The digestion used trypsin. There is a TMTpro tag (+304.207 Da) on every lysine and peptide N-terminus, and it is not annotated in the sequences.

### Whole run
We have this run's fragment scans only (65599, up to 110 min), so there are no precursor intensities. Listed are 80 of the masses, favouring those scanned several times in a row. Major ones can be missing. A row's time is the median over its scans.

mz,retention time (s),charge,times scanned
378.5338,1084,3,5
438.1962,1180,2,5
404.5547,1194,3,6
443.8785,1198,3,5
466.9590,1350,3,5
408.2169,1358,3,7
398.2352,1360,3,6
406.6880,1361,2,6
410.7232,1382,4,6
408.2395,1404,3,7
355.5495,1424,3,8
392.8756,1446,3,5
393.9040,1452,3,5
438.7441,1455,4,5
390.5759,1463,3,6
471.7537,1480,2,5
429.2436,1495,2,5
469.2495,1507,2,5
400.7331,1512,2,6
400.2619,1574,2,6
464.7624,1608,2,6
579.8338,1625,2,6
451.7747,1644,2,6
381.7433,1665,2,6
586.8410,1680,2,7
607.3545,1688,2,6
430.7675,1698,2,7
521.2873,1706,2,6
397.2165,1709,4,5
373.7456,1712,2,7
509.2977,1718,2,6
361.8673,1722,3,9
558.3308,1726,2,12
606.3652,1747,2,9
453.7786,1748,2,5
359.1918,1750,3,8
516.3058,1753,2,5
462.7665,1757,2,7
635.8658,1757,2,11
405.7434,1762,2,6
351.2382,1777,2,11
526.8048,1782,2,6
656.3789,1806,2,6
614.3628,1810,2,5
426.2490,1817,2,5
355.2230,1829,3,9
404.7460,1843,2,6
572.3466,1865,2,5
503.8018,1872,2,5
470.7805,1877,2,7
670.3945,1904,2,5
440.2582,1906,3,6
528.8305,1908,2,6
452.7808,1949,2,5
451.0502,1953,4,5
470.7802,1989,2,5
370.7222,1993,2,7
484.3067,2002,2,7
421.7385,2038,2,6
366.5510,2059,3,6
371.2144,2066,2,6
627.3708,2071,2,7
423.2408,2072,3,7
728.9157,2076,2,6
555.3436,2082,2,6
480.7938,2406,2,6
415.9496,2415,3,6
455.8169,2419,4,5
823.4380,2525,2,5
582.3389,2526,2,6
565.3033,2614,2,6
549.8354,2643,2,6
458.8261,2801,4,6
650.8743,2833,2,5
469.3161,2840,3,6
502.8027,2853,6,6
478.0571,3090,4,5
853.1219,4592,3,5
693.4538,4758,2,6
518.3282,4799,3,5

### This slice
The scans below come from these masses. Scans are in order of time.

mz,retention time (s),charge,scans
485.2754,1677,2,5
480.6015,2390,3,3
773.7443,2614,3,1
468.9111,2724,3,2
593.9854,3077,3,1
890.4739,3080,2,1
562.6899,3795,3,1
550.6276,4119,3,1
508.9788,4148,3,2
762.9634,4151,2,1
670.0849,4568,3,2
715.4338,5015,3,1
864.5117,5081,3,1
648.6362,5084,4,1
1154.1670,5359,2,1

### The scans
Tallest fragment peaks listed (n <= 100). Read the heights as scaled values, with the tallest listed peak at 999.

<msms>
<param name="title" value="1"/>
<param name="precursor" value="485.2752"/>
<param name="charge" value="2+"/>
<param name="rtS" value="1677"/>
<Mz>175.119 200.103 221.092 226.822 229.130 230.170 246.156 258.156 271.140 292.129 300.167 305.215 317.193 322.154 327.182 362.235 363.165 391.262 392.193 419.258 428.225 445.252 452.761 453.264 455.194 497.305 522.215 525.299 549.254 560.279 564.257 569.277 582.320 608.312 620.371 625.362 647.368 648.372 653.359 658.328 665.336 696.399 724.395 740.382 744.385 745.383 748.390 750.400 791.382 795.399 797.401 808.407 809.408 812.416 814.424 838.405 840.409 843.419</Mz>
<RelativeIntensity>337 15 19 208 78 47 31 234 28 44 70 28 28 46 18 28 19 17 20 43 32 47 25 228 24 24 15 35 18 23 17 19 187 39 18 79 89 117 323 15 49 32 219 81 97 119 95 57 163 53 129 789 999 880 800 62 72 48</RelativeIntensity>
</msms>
Hits: {"GYGAAAR": "99%"}
Matched peaks:
175.119  y1
229.130  y2-NH3
246.156  y2
300.167  y3-NH3
305.215  whole tag
317.193  y3
362.235  b1
428.225  y5-NH3
445.252  y5
497.305  a2
525.299  b2
582.320  b3
608.312  y6
625.362  a4
653.359  b4
696.399  a5
724.395  b5

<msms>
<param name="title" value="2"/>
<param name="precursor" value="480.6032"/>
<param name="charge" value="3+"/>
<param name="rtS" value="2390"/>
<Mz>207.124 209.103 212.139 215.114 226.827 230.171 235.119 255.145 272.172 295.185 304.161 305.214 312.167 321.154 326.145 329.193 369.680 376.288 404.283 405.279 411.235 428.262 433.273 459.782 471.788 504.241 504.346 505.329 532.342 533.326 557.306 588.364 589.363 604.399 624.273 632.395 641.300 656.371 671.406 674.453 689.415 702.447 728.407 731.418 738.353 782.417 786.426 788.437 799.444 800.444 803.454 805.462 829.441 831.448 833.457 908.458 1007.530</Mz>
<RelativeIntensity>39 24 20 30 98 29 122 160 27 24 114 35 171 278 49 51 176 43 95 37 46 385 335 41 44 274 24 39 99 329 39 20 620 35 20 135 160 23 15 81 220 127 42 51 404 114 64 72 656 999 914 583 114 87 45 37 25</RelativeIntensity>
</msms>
Hits: {"QVGIPHAEER": "99%"}
Matched peaks:
304.161  y2
305.214  whole tag
321.154  y5^2+
369.680  y6^2+
405.279  a1
433.273  b1
459.782  b6-H2O^2+
504.241  y4
504.346  a2
532.342  b2
589.363  b3
624.273  y5-NH3
641.300  y5
674.453  a4
702.447  b4
738.353  y6
908.458  y8
1007.530  y9

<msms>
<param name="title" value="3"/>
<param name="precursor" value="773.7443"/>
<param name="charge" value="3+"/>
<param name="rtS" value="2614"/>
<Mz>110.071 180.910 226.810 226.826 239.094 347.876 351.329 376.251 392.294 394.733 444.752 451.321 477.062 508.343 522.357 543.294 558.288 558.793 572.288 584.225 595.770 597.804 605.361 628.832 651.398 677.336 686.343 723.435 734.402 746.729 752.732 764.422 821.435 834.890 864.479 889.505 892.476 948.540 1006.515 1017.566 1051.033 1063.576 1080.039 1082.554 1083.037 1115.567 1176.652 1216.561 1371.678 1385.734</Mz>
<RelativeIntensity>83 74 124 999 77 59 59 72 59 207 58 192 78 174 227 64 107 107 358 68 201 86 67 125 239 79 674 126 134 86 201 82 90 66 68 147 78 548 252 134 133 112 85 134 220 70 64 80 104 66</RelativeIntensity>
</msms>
Hits: {"ASAAESAGGHLDPQNTGK": "99%"}
Matched peaks:
110.071  imm H
376.251  b1
451.321  y1
508.343  y2
572.288  b10^2+
605.361  b4
628.832  b11^2+
677.336  b12-H2O^2+
686.343  b12^2+
723.435  y4
734.402  b5
821.435  b6
864.479  a7
892.476  b7
948.540  y6
1006.515  b9
1063.576  y7
1176.652  y8
1371.678  b12

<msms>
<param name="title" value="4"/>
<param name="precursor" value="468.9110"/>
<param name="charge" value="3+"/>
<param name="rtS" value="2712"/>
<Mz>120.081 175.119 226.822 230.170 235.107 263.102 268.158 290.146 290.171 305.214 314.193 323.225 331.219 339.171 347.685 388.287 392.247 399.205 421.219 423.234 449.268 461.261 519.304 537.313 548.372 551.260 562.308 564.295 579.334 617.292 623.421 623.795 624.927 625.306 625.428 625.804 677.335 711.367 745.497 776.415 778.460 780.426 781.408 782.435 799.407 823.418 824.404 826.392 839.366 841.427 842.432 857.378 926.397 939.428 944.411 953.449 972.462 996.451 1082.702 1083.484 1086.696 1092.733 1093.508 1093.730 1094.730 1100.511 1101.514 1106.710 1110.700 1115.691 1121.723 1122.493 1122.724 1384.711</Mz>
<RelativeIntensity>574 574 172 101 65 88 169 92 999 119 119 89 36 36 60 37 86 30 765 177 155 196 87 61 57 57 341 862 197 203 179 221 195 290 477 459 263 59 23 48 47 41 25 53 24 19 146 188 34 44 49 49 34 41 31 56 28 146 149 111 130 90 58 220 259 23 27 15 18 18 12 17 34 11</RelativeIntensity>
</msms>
Hits: {"SGDFDTFRR": "99%"}
Matched peaks:
120.081  imm F
175.119  y1
235.107  DF-CO internal
263.102  DF internal
290.171  y4^2+
305.214  whole tag
314.193  y2-NH3
331.219  y2
339.171  y5-NH3^2+
347.685  y5^2+
392.247  b1
421.219  y6^2+
449.268  b2
461.261  y3-NH3
562.308  y4-NH3
564.295  b3
579.334  y4
677.335  y5-NH3
711.367  b4
823.418  y6-H2O
824.404  y6-NH3
826.392  b5
841.427  y6
939.428  y7-NH3
996.451  y8-NH3

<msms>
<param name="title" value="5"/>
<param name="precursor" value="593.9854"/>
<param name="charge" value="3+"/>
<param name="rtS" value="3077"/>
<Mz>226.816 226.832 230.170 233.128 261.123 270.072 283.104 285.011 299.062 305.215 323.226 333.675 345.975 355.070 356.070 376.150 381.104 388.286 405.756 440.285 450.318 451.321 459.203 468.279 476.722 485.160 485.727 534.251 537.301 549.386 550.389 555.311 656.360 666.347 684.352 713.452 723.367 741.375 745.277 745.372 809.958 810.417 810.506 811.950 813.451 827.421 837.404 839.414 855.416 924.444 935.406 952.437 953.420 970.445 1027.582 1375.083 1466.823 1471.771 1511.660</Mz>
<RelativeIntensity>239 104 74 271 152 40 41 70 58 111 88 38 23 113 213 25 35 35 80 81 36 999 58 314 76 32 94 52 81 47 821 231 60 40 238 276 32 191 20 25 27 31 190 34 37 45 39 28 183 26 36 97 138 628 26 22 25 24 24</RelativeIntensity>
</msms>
Hits: {"YSEGNDPYVK": "99%"}
Matched peaks:
233.128  PY-CO internal
261.123  PY internal
305.215  whole tag
376.150  DPY internal
405.756  y4^2+
440.285  a1
451.321  y1
468.279  b1
537.301  b2-H2O
550.389  y2
555.311  b2
656.360  a3
666.347  b3-H2O
684.352  b3
713.452  y3
723.367  b4-H2O
741.375  b4
810.506  y4
827.421  a5
837.404  b5-H2O
855.416  b5
952.437  b6-H2O
953.420  b6-NH3
970.445  b6

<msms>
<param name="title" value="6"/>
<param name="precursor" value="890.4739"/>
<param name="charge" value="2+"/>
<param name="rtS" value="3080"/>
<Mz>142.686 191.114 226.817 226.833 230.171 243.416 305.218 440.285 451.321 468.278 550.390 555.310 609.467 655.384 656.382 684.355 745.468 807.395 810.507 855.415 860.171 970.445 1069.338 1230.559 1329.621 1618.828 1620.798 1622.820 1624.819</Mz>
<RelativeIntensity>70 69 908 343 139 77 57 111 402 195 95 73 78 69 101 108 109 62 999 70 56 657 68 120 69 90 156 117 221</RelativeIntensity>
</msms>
Same neutral mass as scan 5, in a different charge state and at about the same time. The peaks in common include scan 5's b1, b2, b3, b5, b6, y1, y2 and y4.
Hits: {"YSEGNDPYVK": "99%"}
Matched peaks:
440.285  a1
451.321  y1
468.278  b1
550.390  y2
555.310  b2
684.355  b3
810.507  y4
855.415  b5
970.445  b6
1230.559  b8
1329.621  b9

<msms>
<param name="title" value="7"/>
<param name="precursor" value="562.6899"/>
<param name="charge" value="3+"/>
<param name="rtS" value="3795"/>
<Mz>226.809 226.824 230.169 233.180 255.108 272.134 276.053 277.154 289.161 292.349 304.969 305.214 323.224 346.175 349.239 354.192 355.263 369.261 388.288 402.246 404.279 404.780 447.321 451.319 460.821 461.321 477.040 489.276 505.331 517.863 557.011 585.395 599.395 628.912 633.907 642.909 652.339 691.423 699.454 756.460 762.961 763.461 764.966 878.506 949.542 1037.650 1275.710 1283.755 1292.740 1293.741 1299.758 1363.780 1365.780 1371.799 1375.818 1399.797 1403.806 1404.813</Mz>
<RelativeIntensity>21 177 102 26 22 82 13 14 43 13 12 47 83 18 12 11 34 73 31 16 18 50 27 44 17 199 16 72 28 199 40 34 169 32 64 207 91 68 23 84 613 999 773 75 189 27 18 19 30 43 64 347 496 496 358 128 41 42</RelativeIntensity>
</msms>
Hits: {"KALLYSINR": "99%"}
Matched peaks:
272.134  y2-NH3
289.161  y2
305.214  whole tag
369.261  b1^2+
402.246  y3
404.780  b2^2+
461.321  b3^2+
489.276  y4
517.863  b4^2+
557.011  prec-NH3^3+
599.395  b5^2+
633.907  b6-H2O^2+
642.909  b6^2+
652.339  y5
699.454  b7^2+
878.506  y7
949.542  y8

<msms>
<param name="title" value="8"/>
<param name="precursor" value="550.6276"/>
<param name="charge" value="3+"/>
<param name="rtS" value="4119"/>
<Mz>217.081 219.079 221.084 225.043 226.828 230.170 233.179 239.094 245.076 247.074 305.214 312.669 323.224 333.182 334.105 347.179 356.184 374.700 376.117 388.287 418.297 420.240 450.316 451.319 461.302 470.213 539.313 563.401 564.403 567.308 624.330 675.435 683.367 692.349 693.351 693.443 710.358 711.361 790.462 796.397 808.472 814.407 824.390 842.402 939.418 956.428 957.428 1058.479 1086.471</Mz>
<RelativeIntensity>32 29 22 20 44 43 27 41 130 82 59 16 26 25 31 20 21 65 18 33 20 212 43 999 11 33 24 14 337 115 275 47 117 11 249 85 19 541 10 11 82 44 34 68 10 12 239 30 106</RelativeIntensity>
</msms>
Hits: {"DFGSMDELK": "99%"}
Matched peaks:
217.081  DE-CO internal
219.079  SM internal
245.076  DE internal
247.074  MD internal
305.214  whole tag
334.105  SMD internal
376.117  MDE internal
420.240  b1
451.319  y1
539.313  a2
564.403  y2
567.308  b2
624.330  b3
675.435  y3-H2O
683.367  a4
693.351  b4-H2O
693.443  y3
711.361  b4
790.462  y4-H2O
808.472  y4
814.407  a5
824.390  b5-H2O
842.402  b5
939.418  b6-H2O
957.428  b6
1058.479  a7
1086.471  b7

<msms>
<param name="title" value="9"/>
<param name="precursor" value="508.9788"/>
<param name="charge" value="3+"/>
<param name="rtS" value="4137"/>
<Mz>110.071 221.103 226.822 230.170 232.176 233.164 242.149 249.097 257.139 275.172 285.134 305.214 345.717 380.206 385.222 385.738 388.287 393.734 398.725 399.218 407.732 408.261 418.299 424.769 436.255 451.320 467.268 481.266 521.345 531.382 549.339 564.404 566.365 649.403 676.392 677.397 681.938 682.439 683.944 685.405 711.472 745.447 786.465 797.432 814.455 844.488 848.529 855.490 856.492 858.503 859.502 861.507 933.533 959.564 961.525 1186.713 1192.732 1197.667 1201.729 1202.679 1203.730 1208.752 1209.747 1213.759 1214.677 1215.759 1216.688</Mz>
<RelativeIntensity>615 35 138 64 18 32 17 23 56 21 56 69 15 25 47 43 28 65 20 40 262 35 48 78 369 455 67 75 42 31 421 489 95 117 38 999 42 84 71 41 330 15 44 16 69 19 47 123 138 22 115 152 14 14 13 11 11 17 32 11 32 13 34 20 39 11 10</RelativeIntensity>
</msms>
Hits: {"MLQHFIK": "99%"}
Matched peaks:
110.071  imm H
242.149  LQ internal
257.139  HF-CO internal
285.134  HF internal
305.214  whole tag
398.725  b4-H2O^2+
399.218  b4-NH3^2+
407.732  b4^2+
408.261  a1
424.769  y4^2+
436.255  b1
451.320  y1
481.266  b5^2+
521.345  a2
549.339  b2
564.404  y2
649.403  a3
677.397  b3
711.472  y3
786.465  a4
797.432  b4-NH3
814.455  b4
848.529  y4
933.533  a5
959.564  y5-NH3
961.525  b5

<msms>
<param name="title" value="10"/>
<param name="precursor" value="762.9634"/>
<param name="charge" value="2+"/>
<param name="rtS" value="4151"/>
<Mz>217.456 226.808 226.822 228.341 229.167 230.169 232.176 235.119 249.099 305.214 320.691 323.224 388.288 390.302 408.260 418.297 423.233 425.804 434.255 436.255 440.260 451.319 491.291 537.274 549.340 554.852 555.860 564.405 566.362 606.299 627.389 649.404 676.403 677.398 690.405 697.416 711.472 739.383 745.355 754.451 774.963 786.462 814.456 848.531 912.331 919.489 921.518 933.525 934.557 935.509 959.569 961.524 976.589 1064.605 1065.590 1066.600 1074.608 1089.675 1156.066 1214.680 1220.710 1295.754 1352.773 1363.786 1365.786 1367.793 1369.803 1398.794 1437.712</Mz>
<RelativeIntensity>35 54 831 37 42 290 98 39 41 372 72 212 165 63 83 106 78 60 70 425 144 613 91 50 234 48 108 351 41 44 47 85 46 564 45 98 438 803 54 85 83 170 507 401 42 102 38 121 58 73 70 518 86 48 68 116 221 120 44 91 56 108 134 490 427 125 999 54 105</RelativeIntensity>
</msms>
Same neutral mass as scan 9, at another charge and at about the same time. Shared peaks include that scan's b2, b3, b4, b5, y1, y2, y3 and y4.
Hits: {"MLQHFIK": "99%"}
Matched peaks:
305.214  whole tag
408.260  a1
436.255  b1
451.319  y1
549.340  b2
564.405  y2
649.404  a3
677.398  b3
711.472  y3
754.451  prec-NH3^2+
786.462  a4
814.456  b4
848.531  y4
933.525  a5
959.569  y5-NH3
961.524  b5
976.589  y5
1074.608  b6
1089.675  y6

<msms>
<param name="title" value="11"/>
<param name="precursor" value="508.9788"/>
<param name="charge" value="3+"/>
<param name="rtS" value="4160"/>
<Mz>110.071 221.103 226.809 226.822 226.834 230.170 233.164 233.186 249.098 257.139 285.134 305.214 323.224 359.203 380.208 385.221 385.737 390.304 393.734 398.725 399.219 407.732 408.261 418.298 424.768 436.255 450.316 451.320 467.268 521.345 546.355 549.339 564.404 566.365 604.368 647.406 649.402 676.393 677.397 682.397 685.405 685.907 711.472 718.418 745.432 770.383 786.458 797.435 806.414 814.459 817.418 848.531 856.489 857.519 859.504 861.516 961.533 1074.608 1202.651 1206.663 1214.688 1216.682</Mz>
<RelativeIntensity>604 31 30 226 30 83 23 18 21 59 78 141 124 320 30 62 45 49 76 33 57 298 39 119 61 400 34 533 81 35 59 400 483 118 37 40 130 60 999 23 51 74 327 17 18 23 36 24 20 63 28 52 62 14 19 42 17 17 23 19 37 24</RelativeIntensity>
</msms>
Same precursor as scan 9 and at about the same time. Recurring here: scan 9's b4, b4^2+, b5, y1, y2, y3, y4 and y4^2+.
Hits: {"MLQHFIK": "99%"}
Matched peaks:
110.071  imm H
257.139  HF-CO internal
285.134  HF internal
305.214  whole tag
398.725  b4-H2O^2+
399.219  b4-NH3^2+
407.732  b4^2+
408.261  a1
424.768  y4^2+
436.255  b1
451.320  y1
521.345  a2
549.339  b2
564.404  y2
649.402  a3
677.397  b3
711.472  y3
786.458  a4
797.435  b4-NH3
814.459  b4
848.531  y4
961.533  b5
1074.608  b6

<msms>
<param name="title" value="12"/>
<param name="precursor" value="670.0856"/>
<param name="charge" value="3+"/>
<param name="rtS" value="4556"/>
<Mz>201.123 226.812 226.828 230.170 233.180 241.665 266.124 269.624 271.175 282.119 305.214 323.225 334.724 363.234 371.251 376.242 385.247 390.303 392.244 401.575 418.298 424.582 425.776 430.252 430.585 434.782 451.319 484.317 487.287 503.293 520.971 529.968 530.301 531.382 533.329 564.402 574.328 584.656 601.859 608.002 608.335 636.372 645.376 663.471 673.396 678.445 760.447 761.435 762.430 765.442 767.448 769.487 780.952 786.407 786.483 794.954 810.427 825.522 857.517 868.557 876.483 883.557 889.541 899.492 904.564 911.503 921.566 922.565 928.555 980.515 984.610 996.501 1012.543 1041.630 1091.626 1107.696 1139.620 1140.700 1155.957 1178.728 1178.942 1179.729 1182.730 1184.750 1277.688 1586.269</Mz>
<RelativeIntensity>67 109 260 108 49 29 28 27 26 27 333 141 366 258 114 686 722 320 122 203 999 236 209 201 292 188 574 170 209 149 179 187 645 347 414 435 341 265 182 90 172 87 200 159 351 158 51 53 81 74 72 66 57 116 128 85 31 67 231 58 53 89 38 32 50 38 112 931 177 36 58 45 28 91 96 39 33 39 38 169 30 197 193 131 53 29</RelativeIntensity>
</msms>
Hits: {"LIHTVVGTGYVLK": "99%"}
Matched peaks:
305.214  whole tag
334.724  b3^2+
376.242  b4-H2O^2+
385.247  b4^2+
390.303  a1
418.298  b1
425.776  b5-H2O^2+
434.782  b5^2+
451.319  y1
484.317  b6^2+
531.382  b2
564.402  y2
663.471  y3
673.396  b10^2+
769.487  b4
868.557  b5
883.557  y5
984.610  y6
1041.630  y7
1140.700  y8

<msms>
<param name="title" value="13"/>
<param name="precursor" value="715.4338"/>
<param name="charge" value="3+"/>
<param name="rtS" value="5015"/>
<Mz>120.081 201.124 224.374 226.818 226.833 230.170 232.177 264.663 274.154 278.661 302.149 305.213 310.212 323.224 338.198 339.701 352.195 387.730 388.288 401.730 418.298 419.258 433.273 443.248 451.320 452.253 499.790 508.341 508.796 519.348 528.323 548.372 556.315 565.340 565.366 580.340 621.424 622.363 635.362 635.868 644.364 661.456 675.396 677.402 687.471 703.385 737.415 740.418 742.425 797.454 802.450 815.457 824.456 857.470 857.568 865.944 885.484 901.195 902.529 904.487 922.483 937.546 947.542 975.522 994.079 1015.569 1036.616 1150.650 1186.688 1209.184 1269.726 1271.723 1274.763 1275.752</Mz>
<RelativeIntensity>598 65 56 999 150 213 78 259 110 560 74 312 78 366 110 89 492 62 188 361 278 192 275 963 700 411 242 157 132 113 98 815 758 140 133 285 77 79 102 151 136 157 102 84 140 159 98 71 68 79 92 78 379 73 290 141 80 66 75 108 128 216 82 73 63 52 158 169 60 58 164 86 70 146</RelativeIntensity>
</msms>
Hits: {"QFPFLVNHPVLPK": "99%"}
Matched peaks:
120.081  imm F
305.213  whole tag
310.212  PVL internal
433.273  b1
451.320  y1
548.372  y2
580.340  b2
635.362  b8-H2O^2+
635.868  b8-H2O^2+ isotope
644.364  b8^2+
661.456  y3
677.402  b3
742.425  b10^2+
824.456  b4
857.568  y5
937.546  b5
1036.616  b6
1150.650  b7

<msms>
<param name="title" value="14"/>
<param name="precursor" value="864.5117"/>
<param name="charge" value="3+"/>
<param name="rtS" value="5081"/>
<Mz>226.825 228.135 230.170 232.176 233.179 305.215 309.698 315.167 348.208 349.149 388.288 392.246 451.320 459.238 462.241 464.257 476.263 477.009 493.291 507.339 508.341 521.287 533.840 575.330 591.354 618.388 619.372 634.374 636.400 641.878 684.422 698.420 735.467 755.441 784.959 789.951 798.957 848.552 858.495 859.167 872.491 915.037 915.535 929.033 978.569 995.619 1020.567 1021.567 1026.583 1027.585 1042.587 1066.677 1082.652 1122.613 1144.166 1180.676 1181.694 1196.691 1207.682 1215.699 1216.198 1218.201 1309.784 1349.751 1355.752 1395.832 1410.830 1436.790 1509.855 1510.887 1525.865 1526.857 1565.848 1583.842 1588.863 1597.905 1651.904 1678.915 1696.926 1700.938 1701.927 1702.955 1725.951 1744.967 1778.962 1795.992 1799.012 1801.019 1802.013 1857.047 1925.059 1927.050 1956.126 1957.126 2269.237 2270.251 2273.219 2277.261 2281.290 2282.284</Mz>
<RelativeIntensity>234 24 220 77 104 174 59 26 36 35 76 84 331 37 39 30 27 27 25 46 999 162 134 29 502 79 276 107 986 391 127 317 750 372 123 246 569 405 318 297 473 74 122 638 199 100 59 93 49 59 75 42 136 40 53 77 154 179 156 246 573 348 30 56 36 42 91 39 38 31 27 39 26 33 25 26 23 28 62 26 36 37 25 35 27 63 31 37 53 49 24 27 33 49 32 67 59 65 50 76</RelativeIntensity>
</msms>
Hits: {"SEIKDTINSFLVQGK": "99%"}
Matched peaks:
228.135  IN internal
305.215  whole tag
315.167  INS internal
349.149  NSF internal
392.246  b1
451.320  y1
493.291  a2
508.341  y2
521.287  b2
533.840  b4^2+
591.354  b5^2+
618.388  y3-H2O
619.372  y3-NH3
634.374  b3
636.400  y3
641.878  b6^2+
698.420  b7^2+
735.467  y4
755.441  b8^2+
789.951  b9-H2O^2+
798.957  b9^2+
848.552  y5
872.491  b10^2+
929.033  b11^2+
978.569  b12^2+
995.619  y6
1042.587  b13^2+
1066.677  b4
1082.652  y7
1181.694  b5
1196.691  y8
1309.784  y9
1395.832  b7
1410.830  y10
1525.865  y11
1526.857  y11 isotope
1725.951  b10-H2O
1857.047  b11
1956.126  b12
1957.126  b12 isotope

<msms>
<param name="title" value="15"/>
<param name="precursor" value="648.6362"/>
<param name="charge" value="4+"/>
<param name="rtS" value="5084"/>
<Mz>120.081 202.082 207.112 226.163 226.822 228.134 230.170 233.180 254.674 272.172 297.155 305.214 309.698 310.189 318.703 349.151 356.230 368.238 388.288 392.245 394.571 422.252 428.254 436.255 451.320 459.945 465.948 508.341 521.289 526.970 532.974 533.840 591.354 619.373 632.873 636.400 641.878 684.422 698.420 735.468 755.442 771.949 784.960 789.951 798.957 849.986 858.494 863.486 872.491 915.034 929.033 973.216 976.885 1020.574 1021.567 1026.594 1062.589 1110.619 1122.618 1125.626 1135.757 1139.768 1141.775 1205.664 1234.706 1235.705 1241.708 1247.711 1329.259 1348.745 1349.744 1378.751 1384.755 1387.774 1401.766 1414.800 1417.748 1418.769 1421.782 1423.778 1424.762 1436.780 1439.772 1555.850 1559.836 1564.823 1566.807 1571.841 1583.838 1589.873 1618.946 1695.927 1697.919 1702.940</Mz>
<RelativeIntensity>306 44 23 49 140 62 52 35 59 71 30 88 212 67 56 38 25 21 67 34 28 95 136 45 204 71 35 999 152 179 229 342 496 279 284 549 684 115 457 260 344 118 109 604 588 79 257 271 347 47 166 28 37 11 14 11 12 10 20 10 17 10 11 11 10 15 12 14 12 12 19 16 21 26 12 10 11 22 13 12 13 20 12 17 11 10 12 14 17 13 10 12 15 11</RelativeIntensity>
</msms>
The same neutral mass as scan 14, at another charge and at about the same time. The peaks in common include scan 14's b8^2+, b9^2+, b10^2+, b11^2+, y1, y2, y3 and y4.
Hits: {"SEIKDTINSFLVQGK": "99%"}
Matched peaks:
120.081  imm F
202.082  NS internal
226.163  y1^2+
228.134  IN internal
254.674  y2^2+
305.214  whole tag
310.189  y3-NH3^2+
318.703  y3^2+
349.151  NSF internal
368.238  y4^2+
392.245  b1
451.320  y1
508.341  y2
521.289  b2
533.840  b4^2+
591.354  b5^2+
619.373  y3-NH3
632.873  b6-H2O^2+
636.400  y3
641.878  b6^2+
698.420  b7^2+
735.468  y4
755.442  b8^2+
789.951  b9-H2O^2+
798.957  b9^2+
863.486  b10-H2O^2+
872.491  b10^2+
929.033  b11^2+
1062.589  b14-NH3^2+

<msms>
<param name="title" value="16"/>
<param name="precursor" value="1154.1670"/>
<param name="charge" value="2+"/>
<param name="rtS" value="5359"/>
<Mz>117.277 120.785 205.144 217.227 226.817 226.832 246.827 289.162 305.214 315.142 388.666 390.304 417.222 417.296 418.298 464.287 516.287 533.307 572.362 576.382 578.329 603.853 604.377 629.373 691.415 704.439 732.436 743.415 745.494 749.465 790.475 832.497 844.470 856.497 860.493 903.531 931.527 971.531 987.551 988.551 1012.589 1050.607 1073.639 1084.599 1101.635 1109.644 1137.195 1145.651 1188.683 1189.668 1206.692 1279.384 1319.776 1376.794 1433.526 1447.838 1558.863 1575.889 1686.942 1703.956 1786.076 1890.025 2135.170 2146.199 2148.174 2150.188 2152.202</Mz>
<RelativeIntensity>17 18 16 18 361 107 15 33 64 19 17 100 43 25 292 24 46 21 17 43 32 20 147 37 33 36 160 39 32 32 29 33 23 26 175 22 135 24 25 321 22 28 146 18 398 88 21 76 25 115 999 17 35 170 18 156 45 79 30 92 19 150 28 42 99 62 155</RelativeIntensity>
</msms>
Hits: {"LWQQAGLPPGVLNLVQGGR": "99%"}
Matched peaks:
289.162  y3
305.214  whole tag
315.142  WQ internal
390.304  a1
417.222  y4
418.298  b1
464.287  PPGVL internal
516.287  y5
576.382  a2
578.329  PPGVLN internal
603.853  y12^2+
604.377  b2
629.373  y6
704.439  a3
732.436  b3
743.415  y7
832.497  a4
856.497  y8
860.493  b4
903.531  a5
931.527  b5
971.531  b6-NH3
988.551  b6
1012.589  y10
1073.639  a7
1084.599  b7-NH3
1101.635  b7
1109.644  y11
1145.651  prec-NH3^2+
1189.668  y12-NH3
1206.692  y12
1319.776  y13
1376.794  y14
1447.838  y15
1558.863  y16-NH3
1575.889  y16
1703.956  y17
1890.025  y18

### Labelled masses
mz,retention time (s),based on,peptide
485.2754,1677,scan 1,GYGAAAR
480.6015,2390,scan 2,QVGIPHAEER
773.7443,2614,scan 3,ASAAESAGGHLDPQNTGK
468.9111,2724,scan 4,SGDFDTFRR
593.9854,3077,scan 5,YSEGNDPYVK
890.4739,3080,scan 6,YSEGNDPYVK
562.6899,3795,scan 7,KALLYSINR
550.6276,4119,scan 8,DFGSMDELK
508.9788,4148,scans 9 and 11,MLQHFIK
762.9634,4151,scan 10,MLQHFIK
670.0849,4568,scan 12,LIHTVVGTGYVLK
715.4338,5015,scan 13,QFPFLVNHPVLPK
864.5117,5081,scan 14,SEIKDTINSFLVQGK
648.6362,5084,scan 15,SEIKDTINSFLVQGK
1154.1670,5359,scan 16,LWQQAGLPPGVLNLVQGGR